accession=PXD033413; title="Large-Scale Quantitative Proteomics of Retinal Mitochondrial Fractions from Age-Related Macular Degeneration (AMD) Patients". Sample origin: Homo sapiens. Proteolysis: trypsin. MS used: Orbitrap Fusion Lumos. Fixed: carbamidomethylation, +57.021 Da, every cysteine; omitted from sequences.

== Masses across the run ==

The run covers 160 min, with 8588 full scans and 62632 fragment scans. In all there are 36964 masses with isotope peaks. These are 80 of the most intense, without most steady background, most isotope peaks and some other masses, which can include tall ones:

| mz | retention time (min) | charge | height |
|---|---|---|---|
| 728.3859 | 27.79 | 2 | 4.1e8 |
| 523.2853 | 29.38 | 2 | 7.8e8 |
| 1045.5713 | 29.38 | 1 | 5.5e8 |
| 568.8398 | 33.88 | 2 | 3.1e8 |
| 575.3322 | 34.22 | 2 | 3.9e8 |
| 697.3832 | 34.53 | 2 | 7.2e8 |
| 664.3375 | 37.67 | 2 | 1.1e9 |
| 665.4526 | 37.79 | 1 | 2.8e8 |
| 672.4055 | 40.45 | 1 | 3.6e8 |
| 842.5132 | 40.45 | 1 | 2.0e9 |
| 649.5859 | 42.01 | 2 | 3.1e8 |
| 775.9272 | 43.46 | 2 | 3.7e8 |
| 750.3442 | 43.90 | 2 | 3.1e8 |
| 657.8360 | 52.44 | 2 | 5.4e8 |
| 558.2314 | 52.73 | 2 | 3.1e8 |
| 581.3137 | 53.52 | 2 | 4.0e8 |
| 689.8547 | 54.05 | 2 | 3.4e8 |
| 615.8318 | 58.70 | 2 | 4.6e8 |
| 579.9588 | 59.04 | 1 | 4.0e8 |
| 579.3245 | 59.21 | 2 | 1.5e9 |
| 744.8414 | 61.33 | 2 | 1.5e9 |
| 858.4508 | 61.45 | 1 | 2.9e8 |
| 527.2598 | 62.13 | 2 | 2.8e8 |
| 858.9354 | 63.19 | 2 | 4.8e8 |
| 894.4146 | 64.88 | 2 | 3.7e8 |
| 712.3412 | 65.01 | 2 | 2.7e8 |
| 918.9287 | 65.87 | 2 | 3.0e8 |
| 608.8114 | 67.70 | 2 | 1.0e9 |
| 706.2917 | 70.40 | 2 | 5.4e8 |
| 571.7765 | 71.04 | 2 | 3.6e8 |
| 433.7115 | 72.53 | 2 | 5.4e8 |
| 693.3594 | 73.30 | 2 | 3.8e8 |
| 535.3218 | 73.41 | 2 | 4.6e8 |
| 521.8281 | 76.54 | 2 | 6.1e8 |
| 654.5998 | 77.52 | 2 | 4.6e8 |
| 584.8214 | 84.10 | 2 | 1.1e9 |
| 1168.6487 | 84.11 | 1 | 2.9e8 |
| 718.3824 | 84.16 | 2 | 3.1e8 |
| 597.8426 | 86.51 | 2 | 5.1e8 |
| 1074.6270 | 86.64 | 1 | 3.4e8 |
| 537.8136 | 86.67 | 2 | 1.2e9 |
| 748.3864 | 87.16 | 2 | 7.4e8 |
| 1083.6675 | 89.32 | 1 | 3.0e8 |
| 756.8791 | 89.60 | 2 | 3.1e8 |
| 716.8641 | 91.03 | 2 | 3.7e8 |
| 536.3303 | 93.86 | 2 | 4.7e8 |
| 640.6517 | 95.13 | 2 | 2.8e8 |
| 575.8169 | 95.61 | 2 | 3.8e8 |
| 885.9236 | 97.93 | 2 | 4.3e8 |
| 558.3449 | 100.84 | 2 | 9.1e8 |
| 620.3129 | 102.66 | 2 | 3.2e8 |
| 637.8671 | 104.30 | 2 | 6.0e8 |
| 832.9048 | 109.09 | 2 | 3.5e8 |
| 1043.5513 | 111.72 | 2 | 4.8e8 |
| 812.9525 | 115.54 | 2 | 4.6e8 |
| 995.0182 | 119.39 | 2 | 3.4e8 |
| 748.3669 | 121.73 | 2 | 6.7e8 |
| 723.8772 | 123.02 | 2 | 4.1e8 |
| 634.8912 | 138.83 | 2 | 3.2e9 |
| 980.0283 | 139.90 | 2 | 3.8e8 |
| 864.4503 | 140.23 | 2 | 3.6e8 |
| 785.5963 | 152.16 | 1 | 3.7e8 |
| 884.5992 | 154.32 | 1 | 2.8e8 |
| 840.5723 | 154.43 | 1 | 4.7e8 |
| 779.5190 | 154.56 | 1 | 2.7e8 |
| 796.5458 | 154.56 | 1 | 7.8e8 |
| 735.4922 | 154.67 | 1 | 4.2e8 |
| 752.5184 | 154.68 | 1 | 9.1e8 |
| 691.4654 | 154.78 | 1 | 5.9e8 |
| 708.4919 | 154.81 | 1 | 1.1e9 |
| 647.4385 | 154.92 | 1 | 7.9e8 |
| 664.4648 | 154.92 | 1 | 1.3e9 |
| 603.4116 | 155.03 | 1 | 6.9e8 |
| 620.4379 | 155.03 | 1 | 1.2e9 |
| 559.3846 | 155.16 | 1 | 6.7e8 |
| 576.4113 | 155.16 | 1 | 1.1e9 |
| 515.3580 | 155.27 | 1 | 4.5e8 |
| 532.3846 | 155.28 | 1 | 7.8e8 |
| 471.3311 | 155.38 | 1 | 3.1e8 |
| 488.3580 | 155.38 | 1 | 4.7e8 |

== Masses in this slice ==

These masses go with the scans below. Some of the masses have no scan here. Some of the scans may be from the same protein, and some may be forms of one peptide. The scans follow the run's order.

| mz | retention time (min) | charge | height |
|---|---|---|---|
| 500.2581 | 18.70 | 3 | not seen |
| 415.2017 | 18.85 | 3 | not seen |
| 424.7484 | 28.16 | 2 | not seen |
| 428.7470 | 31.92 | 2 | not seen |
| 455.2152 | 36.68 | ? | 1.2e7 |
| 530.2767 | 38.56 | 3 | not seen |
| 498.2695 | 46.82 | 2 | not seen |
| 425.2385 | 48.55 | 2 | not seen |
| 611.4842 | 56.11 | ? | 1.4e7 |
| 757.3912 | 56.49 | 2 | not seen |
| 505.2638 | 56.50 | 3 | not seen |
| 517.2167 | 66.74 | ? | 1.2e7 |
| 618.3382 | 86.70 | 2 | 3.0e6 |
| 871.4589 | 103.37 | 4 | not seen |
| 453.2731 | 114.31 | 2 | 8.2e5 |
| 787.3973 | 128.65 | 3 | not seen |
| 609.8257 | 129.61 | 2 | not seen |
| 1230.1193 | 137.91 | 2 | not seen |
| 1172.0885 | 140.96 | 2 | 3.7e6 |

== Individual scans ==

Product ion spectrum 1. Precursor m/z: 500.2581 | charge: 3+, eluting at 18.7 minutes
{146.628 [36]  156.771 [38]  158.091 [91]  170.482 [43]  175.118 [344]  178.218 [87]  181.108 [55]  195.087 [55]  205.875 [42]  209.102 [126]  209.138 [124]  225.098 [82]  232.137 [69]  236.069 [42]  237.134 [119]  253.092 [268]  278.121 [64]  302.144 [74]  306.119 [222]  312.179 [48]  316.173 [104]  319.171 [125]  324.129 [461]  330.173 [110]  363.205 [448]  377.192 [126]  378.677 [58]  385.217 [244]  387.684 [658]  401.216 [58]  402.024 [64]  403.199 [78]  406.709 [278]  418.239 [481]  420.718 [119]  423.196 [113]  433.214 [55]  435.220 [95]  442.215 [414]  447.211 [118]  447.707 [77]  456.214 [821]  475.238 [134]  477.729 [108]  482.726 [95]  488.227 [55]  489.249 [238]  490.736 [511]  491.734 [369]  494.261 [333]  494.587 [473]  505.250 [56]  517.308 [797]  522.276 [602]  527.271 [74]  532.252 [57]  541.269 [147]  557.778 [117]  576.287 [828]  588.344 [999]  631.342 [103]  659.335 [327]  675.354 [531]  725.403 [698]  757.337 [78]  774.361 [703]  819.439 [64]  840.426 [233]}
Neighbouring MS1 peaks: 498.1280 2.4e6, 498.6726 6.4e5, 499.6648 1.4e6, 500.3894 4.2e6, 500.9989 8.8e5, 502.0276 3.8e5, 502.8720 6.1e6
Best hit: RVEHHDHAVVSGR
P(correct): 99%
Fragment matches: 158.091 is y1-17; 175.118 is y1; 181.108 is int(HA-28); 209.102 is int(HA); 225.098 is int(HD-28); 232.137 is y2; 253.092 is int(HD); 302.144 is y3-17; 319.171 is y3; 330.173 is b5^2; 363.205 is y7^2; 378.677 is b6-18^2; 385.217 is b3; 387.684 is b6^2; 401.216 is y4-17; 418.239 is y4; 420.718 is y8^2; 447.211 is b7-18^2; 456.214 is b7^2; 482.726 is b8-18^2; 489.249 is y9^2; 491.734 is b8^2; 505.250 is b4-17; 517.308 is y5; 522.276 is b4; 541.269 is b9^2; 557.778 is y10^2; 588.344 is y6; 631.342 is a5; 659.335 is b5; 725.403 is y7; 757.337 is b6-17; 774.361 is b6; 840.426 is y8
Likely also present: EGHVTYHR [z=2] - 312.179 is y2; 324.129 is b3; 423.196 is b4; 475.238 is y3; 576.287 is y4; 675.354 is y5

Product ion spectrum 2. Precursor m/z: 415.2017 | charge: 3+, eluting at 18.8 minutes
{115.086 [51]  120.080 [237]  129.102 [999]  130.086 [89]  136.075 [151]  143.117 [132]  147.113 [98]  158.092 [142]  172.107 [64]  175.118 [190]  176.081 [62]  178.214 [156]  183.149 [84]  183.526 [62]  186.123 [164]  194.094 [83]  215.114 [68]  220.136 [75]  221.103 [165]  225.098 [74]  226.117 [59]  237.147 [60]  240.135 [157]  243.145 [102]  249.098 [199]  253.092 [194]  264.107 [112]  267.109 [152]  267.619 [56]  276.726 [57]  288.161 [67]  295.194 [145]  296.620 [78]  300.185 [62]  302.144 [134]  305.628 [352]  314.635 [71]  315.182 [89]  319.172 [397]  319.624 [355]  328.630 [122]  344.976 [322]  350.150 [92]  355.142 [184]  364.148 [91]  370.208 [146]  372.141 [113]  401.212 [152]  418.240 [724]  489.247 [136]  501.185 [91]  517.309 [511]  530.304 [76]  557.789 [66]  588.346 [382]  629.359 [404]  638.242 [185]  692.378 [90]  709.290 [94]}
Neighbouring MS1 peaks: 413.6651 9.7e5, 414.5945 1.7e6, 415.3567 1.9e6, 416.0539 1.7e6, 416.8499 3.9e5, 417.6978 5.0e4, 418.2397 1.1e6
Against scan 1, this peptide measures about 255.17 Da lighter. Shared peaks include that scan's y1, y3, y4, y5, y6 and y9^2. Moved by the same mass, divided by the ion's charge: scan 1's b4 to 267.109 (b2 here), b7^2 to 328.630 (b5^2 here), b8^2 to 364.148 (b6^2 here).
Best hit: EHHDHAVVSGR
P(correct): 99%
Fragment matches: 158.092 is y1-17; 175.118 is y1; 215.114 is y2-17; 225.098 is int(HD-28); 249.098 is b2-18; 253.092 is int(HD); 267.109 is b2; 302.144 is y3-17; 319.172 is y3; 319.624 is b5-18^2; 328.630 is b5^2; 355.142 is b6-18^2; 364.148 is b6^2; 401.212 is y4-17; 418.240 is y4; 489.247 is y9^2; 501.185 is b4-18; 517.309 is y5; 588.346 is y6; 638.242 is b5-18

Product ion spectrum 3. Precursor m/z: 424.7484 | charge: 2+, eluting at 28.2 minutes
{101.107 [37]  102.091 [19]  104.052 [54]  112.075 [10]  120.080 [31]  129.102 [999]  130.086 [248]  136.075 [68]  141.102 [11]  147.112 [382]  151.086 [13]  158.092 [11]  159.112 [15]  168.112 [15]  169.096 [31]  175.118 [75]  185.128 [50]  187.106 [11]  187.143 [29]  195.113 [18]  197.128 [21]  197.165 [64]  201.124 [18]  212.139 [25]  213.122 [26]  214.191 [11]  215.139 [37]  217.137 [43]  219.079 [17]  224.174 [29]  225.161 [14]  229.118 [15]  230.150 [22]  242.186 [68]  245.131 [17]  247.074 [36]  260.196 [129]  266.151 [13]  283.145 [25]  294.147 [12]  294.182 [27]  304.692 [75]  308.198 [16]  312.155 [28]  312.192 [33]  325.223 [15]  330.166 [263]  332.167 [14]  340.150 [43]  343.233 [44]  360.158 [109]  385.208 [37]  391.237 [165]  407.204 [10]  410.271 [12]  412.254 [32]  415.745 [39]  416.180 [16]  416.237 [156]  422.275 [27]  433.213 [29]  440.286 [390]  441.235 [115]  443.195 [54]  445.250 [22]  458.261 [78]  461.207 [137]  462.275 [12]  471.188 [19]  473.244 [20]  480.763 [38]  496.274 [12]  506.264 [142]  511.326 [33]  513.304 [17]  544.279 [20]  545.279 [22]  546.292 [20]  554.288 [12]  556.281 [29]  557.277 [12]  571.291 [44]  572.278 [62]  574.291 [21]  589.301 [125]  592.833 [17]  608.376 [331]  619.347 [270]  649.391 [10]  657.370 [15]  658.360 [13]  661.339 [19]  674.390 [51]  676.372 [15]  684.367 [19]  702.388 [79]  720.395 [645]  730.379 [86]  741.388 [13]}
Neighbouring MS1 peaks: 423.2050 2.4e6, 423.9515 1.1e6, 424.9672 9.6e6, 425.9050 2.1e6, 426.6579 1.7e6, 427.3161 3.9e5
Best hit: KTLDMIK
P(correct): 99%
Fragment matches: 101.107 is a1; 104.052 is Imm-M; 129.102 is y1-18; 130.086 is y1-17; 147.112 is y1; 187.143 is int(TL-28); 197.128 is int(TL-18); 201.124 is int(LD-28); 212.139 is b2-18; 213.122 is b2-17; 215.139 is int(TL); 217.137 is int(MI-28); 219.079 is int(DM-28); 229.118 is int(LD); 230.150 is b2; 242.186 is y2-18; 245.131 is int(MI); 247.074 is int(DM); 260.196 is y2; 312.155 is int(TLD-18); 325.223 is b3-18; 330.166 is int(TLD); 343.233 is b3; 360.158 is int(LDM); 391.237 is y3; 415.745 is precursor-18^2; 416.237 is precursor-17^2; 441.235 is b4-17; 458.261 is b4; 461.207 is int(TLDM); 473.244 is int(LDMI); 506.264 is y4; 571.291 is b5-18; 572.278 is b5-17; 589.301 is b5; 619.347 is y5; 674.390 is a6; 702.388 is b6; 720.395 is y6

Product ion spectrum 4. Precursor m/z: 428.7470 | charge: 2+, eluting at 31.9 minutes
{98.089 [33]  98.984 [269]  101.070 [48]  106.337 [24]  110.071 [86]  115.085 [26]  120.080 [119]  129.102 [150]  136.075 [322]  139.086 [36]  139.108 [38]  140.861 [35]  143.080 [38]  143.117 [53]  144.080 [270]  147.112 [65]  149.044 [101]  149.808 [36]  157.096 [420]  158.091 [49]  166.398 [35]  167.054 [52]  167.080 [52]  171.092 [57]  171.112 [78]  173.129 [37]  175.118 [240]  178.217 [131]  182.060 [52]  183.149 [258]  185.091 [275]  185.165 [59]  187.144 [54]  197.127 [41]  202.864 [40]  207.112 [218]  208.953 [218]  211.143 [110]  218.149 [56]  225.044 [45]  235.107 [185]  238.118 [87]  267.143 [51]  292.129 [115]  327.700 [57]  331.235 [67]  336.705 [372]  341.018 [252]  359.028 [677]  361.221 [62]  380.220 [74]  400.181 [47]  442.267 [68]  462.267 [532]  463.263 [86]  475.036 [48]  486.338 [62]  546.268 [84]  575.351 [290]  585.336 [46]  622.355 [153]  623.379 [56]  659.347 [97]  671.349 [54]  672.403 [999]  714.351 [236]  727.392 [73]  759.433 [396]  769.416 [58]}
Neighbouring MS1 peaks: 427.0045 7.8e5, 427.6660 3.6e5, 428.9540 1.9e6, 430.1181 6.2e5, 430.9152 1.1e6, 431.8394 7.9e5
Best hit: PSPLTSVR
P(correct): 99%
Fragment matches: 157.096 is a2; 158.091 is y1-17; 167.080 is b2-18; 175.118 is y1; 185.091 is b2; 327.700 is y6-18^2; 336.705 is y6^2; 361.221 is y3; 380.220 is y7^2; 462.267 is y4; 575.351 is y5; 672.403 is y6; 759.433 is y7

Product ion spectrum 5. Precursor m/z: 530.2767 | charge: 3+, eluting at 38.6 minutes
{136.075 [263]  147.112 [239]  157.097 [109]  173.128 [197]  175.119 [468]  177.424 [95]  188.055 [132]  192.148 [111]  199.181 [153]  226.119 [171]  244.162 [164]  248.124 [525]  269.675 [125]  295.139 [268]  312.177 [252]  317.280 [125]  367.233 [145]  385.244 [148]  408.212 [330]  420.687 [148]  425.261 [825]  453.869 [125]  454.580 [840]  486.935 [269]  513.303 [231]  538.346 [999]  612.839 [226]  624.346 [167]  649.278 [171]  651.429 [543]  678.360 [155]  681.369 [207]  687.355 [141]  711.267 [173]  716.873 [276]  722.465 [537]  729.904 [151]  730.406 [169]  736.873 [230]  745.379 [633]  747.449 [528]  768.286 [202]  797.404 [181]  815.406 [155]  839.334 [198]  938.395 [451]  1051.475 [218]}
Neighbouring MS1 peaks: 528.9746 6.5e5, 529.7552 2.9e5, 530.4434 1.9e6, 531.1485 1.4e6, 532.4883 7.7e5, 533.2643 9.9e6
Best hit: VGN[Deamidated]GHSNEAALILHR
P(correct): 80%
Other contenders: VGNGHSN[Deamidated]EAALILHR, probability 15%
Fragment matches for the leading candidate: 157.097 is b2; 175.119 is y1; 269.675 is y4^2; 312.177 is y2; 425.261 is y3; 538.346 is y4; 651.429 is y5; 716.873 is y13^2; 722.465 is y6; 745.379 is y14^2; 938.395 is b10; 1051.475 is b11

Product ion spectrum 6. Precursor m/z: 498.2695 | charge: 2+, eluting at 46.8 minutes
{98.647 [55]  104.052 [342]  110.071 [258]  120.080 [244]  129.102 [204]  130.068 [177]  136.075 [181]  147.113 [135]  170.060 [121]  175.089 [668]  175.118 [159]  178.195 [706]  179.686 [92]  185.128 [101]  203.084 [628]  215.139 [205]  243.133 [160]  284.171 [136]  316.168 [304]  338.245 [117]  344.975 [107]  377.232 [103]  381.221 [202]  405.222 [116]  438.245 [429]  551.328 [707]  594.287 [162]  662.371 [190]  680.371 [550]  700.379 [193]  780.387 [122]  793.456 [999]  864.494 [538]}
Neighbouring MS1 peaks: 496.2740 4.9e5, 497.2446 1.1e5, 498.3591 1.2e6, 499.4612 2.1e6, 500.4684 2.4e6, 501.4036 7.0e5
Best hit: MALELGPHK
P(correct): 99%
Fragment matches: 104.052 is Imm-M; 110.071 is Imm-H; 129.102 is y1-18; 147.113 is y1; 175.089 is a2; 185.128 is int(AL); 203.084 is b2; 215.139 is int(LE-28); 243.133 is int(LE); 284.171 is y2; 316.168 is b3; 381.221 is y3; 405.222 is int(LGPH); 438.245 is y4; 551.328 is y5; 680.371 is y6; 793.456 is y7; 864.494 is y8

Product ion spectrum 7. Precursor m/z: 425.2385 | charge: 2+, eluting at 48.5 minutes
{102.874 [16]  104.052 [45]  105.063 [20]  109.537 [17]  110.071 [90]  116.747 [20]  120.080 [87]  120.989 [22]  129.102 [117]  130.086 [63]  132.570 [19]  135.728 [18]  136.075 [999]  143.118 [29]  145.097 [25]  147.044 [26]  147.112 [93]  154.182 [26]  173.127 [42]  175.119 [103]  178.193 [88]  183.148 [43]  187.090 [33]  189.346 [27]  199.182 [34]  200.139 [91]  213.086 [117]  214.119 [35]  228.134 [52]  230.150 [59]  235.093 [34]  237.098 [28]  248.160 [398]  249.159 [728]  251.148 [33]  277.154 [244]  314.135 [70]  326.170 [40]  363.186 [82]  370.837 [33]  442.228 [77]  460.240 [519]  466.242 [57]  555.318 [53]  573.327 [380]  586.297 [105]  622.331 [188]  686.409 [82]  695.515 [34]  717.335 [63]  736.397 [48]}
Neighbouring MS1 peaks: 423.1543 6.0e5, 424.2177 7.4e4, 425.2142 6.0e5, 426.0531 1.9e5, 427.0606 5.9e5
Best hit: YLLPDTK
P(correct): 99%
Fragment matches: 129.102 is y1-18; 130.086 is y1-17; 136.075 is Imm-Y; 147.112 is y1; 213.086 is int(PD); 230.150 is y2-18; 248.160 is y2; 249.159 is a2; 277.154 is b2; 314.135 is int(PDT); 326.170 is int(LPD); 363.186 is y3; 442.228 is y4-18; 460.240 is y4; 555.318 is y5-18; 573.327 is y5; 686.409 is y6

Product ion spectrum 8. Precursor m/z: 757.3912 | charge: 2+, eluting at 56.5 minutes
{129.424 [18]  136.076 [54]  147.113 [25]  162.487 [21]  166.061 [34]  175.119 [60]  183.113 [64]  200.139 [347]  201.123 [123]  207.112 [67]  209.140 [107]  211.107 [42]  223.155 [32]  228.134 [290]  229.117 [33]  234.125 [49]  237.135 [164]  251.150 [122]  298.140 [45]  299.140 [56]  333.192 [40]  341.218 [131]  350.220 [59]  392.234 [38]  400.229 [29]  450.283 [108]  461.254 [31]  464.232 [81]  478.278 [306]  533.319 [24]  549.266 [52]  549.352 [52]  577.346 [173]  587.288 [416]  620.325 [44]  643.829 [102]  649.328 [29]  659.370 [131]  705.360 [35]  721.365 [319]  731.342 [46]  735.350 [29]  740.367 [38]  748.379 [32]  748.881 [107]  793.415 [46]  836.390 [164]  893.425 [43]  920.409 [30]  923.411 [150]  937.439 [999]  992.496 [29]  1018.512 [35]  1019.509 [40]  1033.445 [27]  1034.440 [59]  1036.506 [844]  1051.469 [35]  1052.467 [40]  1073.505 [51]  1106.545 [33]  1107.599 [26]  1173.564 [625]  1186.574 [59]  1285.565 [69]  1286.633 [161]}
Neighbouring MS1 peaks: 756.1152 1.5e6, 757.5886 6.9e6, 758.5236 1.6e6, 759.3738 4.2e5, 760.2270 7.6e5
Best hit: NLLHVTDTGVGMTR
P(correct): 99%
Fragment matches: 175.119 is y1; 183.113 is int(VT-18); 200.139 is a2; 201.123 is int(VT); 209.140 is int(HV-28); 211.107 is b2-17; 223.155 is int(LH-28); 228.134 is b2; 237.135 is int(HV); 251.150 is int(LH); 341.218 is b3; 350.220 is int(LHV); 450.283 is a4; 461.254 is b4-17; 464.232 is y4; 478.278 is b4; 549.352 is a5; 577.346 is b5; 587.288 is y11^2; 620.325 is y6; 643.829 is y12^2; 721.365 is y7; 748.379 is precursor-18^2; 748.881 is precursor-17^2; 793.415 is b7; 836.390 is y8; 920.409 is y9-17; 937.439 is y9; 1018.512 is y10-18; 1019.509 is y10-18 13C; 1036.506 is y10; 1173.564 is y11; 1286.633 is y12

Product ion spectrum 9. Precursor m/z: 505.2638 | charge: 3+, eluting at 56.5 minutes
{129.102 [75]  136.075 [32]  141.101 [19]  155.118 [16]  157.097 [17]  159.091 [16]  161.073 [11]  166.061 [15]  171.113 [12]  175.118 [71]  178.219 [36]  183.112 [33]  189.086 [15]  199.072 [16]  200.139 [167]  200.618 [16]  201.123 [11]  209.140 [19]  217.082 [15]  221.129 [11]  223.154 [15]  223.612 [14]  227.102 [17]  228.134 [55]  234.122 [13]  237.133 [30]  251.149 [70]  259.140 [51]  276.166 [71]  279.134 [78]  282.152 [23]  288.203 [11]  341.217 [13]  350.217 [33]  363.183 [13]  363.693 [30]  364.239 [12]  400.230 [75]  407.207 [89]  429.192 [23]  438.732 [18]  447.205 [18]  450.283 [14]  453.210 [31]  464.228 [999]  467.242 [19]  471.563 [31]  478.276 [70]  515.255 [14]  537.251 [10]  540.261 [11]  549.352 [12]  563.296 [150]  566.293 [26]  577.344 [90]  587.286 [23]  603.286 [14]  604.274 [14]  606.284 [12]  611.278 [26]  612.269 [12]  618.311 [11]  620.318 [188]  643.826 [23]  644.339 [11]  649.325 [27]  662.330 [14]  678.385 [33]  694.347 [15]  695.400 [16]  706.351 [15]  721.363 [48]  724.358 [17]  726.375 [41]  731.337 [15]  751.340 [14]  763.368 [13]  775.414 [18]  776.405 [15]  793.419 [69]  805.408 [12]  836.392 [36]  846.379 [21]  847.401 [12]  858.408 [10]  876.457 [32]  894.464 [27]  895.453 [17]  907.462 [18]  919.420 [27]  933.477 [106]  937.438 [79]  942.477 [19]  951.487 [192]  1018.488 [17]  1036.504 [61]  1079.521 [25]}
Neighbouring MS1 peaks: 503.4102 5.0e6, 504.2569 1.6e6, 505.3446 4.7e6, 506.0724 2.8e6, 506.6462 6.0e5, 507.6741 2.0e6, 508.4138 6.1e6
The same neutral mass as scan 8, at another charge and at about the same time. The peaks in common include that scan's y4, y6, y7, y8, y9, y10, y11^2 and y12^2.
Best hit: NLLHVTDTGVGMTR
P(correct): 99%
Fragment matches: 129.102 is int(GV-28); 157.097 is int(GV); 175.118 is y1; 183.112 is int(VT-18); 189.086 is int(TD-28); 199.072 is int(TD-18); 200.139 is a2; 201.123 is int(VT); 209.140 is int(HV-28); 217.082 is int(TD); 223.154 is int(LH-28); 223.612 is y4-18^2; 228.134 is b2; 237.133 is int(HV); 251.149 is int(LH); 259.140 is y2-17; 276.166 is y2; 282.152 is y5^2; 341.217 is b3; 350.217 is int(LHV); 407.207 is y3; 438.732 is b8-18^2; 447.205 is y4-17; 450.283 is a4; 453.210 is int(HVTD); 464.228 is y4; 467.242 is b9-18^2; 478.276 is b4; 549.352 is a5; 563.296 is y5; 577.344 is b5; 587.286 is y11^2; 603.286 is y6-17; 620.318 is y6; 643.826 is y12^2; 678.385 is b6; 721.363 is y7; 775.414 is b7-18; 793.419 is b7; 836.392 is y8; 876.457 is b8-18; 894.464 is b8; 919.420 is y9-18; 933.477 is b9-18; 937.438 is y9; 951.487 is b9; 1018.488 is y10-18; 1036.504 is y10

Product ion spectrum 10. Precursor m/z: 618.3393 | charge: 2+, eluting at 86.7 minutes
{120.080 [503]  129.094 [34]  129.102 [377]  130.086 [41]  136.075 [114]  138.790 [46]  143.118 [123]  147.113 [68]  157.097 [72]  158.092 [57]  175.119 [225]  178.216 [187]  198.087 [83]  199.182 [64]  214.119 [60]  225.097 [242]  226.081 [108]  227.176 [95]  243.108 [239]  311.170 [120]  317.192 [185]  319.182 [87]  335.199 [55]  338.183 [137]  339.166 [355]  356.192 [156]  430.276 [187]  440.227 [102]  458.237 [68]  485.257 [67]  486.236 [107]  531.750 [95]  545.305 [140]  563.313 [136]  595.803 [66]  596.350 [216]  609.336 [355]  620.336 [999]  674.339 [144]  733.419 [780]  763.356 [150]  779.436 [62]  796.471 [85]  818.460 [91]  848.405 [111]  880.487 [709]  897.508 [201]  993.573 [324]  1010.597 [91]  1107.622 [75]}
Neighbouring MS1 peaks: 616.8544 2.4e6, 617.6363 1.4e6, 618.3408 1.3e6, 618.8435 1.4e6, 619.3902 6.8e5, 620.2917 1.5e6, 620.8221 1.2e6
Best hit: QNLFLGSLTSR
P(correct): 99%
Fragment matches: 120.080 is Imm-F; 158.092 is y1-17; 175.119 is y1; 225.097 is b2-18; 226.081 is b2-17; 243.108 is b2; 338.183 is b3-18; 339.166 is b3-17; 356.192 is b3; 486.236 is b4-17; 545.305 is y5-18; 563.313 is y5; 609.336 is precursor-18^2; 620.336 is y6; 733.419 is y7; 880.487 is y8; 993.573 is y9; 1107.622 is y10

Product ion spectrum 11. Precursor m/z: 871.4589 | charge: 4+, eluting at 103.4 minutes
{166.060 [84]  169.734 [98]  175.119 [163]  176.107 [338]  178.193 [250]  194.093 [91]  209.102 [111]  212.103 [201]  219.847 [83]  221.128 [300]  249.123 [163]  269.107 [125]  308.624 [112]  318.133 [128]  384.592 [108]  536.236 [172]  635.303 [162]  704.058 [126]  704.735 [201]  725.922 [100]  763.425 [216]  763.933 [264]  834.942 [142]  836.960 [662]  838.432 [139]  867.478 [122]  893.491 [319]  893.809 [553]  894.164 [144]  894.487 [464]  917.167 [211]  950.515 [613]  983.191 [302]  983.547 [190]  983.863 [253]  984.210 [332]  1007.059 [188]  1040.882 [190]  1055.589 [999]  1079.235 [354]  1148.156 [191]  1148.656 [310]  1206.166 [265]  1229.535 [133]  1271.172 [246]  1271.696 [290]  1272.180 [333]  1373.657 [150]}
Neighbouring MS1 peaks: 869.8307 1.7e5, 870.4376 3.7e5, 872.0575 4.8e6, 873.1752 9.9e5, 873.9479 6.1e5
Best hit: FTDTAVVAHMDGKPNLIFQVANTRPSPLTSVR
P(correct): 90%
Fragment matches: 175.119 is y1; 221.128 is a2; 249.123 is b2; 536.236 is b5; 635.303 is b6; 704.058 is y19^3; 763.425 is y14^2; 763.933 is y14^2 13C; 836.960 is y15^2; 893.491 is y16^2; 917.167 is y25^3; 983.191 is y27^3; 1007.059 is y18^2; 1055.589 is y19^2; 1148.156 is y21^2; 1148.656 is y21^2 13C; 1271.172 is y23^2; 1373.657 is b13

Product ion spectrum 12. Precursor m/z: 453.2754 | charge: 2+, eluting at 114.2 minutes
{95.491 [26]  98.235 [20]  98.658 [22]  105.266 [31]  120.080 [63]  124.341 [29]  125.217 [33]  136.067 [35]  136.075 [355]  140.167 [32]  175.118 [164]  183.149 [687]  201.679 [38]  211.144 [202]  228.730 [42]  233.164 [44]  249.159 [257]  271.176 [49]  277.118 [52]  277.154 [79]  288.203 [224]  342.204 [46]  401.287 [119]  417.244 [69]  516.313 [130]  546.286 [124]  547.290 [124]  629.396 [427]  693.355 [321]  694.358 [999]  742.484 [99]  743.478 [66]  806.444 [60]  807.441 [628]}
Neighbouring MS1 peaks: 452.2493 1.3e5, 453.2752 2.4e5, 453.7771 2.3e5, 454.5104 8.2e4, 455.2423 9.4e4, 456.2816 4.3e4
Best hit: YLLDLLR
P(correct): 50%
Other contenders: YILDLLR, probability 50%
Fragment matches for the leading candidate: 136.075 is Imm-Y; 175.118 is y1; 249.159 is a2; 271.176 is y2-17; 277.154 is b2; 288.203 is y2; 342.204 is int(LLD); 401.287 is y3; 516.313 is y4; 629.396 is y5; 742.484 is y6

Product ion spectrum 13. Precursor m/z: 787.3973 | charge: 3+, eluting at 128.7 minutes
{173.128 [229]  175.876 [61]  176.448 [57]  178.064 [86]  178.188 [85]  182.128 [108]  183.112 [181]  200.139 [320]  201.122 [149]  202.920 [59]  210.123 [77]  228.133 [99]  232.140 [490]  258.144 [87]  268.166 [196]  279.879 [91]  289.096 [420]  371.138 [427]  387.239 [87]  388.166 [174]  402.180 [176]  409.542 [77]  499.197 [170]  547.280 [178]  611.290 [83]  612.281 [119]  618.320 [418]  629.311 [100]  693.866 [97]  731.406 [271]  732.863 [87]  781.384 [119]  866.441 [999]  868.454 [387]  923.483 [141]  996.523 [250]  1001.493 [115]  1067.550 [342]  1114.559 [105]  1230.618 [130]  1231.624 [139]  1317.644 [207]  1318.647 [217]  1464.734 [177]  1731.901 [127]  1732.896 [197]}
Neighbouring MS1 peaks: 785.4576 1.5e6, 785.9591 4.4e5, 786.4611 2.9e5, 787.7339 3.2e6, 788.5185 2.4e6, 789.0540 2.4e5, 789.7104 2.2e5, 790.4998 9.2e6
Best hit: QVCQLPGLFSYAQHIASIDGR
P(correct): 99%
Fragment matches: 173.128 is int(SI-28); 183.112 is int(SI-18); 200.139 is a2; 201.122 is int(SI); 210.123 is b2-18; 228.133 is b2; 232.140 is y2; 268.166 is int(LPG); 289.096 is int(CQ); 371.138 is b3-17; 388.166 is b3; 402.180 is int(CQL); 499.197 is b4-17; 547.280 is y5; 611.290 is b5-18; 612.281 is b5-17; 618.320 is y6; 629.311 is b5; 731.406 is y7; 732.863 is y13^2; 781.384 is precursor-18^3; 866.441 is y16^2; 868.454 is y8; 996.523 is y9; 1067.550 is y10; 1230.618 is y11; 1231.624 is y11 13C; 1317.644 is y12; 1318.647 is y12 13C; 1464.734 is y13; 1731.901 is y16; 1732.896 is y16 13C

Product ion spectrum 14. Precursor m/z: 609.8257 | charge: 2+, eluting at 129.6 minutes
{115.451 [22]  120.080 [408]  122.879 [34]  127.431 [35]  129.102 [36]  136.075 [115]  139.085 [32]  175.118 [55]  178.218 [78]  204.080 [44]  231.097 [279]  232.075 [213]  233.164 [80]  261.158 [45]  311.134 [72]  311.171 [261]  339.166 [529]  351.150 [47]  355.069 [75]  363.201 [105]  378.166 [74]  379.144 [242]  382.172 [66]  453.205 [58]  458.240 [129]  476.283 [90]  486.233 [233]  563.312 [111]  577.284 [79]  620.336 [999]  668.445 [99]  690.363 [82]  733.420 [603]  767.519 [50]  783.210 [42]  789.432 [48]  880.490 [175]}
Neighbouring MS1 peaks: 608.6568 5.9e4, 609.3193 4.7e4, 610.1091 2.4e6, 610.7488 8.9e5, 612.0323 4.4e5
Against scan 10, this peptide measures about 17.03 Da lighter. Shared peaks include scan 10's y1, y5, y6, y7 and y8. Moved by the same mass: scan 10's b3 to 339.166.
Best hit: [Gln->pyro-Glu]-QNLFLGSLTSR
P(correct): 99%
Fragment matches: 120.080 is Imm-F; 175.118 is y1; 233.164 is int(LF-28); 261.158 is int(LF); 311.171 is a3; 339.166 is b3; 363.201 is y3; 458.240 is a4; 476.283 is y4; 486.233 is b4; 563.312 is y5; 620.336 is y6; 733.420 is y7; 880.490 is y8

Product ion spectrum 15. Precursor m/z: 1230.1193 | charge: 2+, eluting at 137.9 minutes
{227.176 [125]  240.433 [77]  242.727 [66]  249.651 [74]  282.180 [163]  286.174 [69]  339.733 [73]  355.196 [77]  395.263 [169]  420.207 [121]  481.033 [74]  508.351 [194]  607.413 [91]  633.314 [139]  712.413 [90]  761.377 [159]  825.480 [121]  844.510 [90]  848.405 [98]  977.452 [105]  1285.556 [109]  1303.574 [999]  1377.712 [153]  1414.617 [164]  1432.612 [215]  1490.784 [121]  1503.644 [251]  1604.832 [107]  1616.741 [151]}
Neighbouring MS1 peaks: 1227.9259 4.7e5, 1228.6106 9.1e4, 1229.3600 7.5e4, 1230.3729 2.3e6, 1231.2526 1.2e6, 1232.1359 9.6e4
Best hit: ILLSVVSMLAEPNDESGANVDASK
P(correct): 90%
Fragment matches: 227.176 is b2; 286.174 is int(SVV); 420.207 is y4; 508.351 is b5-18; 607.413 is b6-18; 633.314 is y6; 761.377 is y8; 825.480 is b8-18; 848.405 is y9; 977.452 is y10; 1285.556 is y13-18; 1303.574 is y13; 1414.617 is y14-18; 1432.612 is y14; 1503.644 is y15; 1616.741 is y16

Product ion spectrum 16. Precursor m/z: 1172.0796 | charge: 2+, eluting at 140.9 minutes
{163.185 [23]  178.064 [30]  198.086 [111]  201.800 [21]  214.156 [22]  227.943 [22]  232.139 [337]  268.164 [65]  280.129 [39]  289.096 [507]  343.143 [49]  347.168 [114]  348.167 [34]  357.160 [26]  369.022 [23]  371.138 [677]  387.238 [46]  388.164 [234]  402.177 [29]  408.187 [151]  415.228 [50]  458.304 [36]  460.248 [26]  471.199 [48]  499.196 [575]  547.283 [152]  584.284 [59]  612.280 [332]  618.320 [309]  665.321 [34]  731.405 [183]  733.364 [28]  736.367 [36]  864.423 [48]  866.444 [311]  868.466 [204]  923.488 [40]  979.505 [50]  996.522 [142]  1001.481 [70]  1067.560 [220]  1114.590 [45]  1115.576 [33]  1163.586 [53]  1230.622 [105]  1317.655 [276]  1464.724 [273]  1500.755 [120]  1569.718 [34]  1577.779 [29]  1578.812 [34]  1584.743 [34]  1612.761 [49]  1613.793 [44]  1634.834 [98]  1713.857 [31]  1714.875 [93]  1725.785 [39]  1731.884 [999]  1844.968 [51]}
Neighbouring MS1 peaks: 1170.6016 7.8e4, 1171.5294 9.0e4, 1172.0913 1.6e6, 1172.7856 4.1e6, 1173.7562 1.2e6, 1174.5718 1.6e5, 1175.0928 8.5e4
Against scan 13, this peptide measures about 17.03 Da lighter. Shared peaks include scan 13's y8, y9, y10, y11, y12, y13, y16 and y16^2. Moved by the same mass: scan 13's b3 to 371.138, b5 to 612.280.
Best hit: [Gln->pyro-Glu]-QVCQLPGLFSYAQHIASIDGR
P(correct): 99%
Fragment matches: 232.139 is y2; 268.164 is int(LPG); 289.096 is int(CQ); 343.143 is a3; 347.168 is y3; 371.138 is b3; 388.164 is int(VCQ); 460.248 is y4; 471.199 is a4; 499.196 is b4; 547.283 is y5; 584.284 is a5; 612.280 is b5; 618.320 is y6; 731.405 is y7; 866.444 is y16^2; 868.466 is y8; 996.522 is y9; 1067.560 is y10; 1230.622 is y11; 1317.655 is y12; 1464.724 is y13; 1612.761 is b14; 1634.834 is y15; 1713.857 is y16-18; 1731.884 is y16; 1844.968 is y17

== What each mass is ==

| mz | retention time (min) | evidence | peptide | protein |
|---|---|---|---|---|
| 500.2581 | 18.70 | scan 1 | RVEHHDHAVVSGR | AIFM1 |
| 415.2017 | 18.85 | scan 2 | EHHDHAVVSGR | AIFM1 |
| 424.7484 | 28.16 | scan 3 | KTLDMIK | HSP90B1 (or a close relative) |
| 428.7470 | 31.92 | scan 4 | PSPLTSVR | KCNJ13 |
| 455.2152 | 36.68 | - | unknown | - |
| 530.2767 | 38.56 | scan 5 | VGN[Deamidated]GHSNEAALILHR (site uncertain) | MAN2A1 |
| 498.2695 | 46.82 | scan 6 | MALELGPHK | DCXR |
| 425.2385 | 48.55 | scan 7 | YLLPDTK | HSP90B1 |
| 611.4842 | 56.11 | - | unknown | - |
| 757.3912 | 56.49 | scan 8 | NLLHVTDTGVGMTR | HSP90B1 |
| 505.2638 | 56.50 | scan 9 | NLLHVTDTGVGMTR | HSP90B1 |
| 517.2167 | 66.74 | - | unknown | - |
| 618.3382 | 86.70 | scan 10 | QNLFLGSLTSR | TIMM50 |
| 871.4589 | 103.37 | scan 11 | FTDTAVVAHMDGKPNLIFQVANTRPSPLTSVR | KCNJ13 |
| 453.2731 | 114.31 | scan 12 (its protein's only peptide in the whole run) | YLLDLLR (I or L uncertain) | TMEM164 (or a close relative) (rests on one peptide) |
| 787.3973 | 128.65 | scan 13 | QVCQLPGLFSYAQHIASIDGR | MTCH2 |
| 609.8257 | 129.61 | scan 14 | [Gln->pyro-Glu]-QNLFLGSLTSR | TIMM50 |
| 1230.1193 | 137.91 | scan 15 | ILLSVVSMLAEPNDESGANVDASK | UBE2G2 |
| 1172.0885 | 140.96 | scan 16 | [Gln->pyro-Glu]-QVCQLPGLFSYAQHIASIDGR | MTCH2 |

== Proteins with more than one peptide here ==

- Scans 1 and 2: 2 peptides of Apoptosis-inducing factor 1, mitochondrial (AIFM1, O95831). These scans cover residues 451-463 of its 613 residues.
- Scans 3, 7, 8 and 9: 3 peptides of Endoplasmin (HSP90B1, P14625). These scans cover residues 143-156, 467-473 and 727-733 of its 803 residues. 1 of the peptides could also come from a close relative.
- Scans 4 and 11: 2 peptides of Inward rectifier potassium channel 13 (KCNJ13, O60928). These scans cover residues 172-203 of its 360 residues.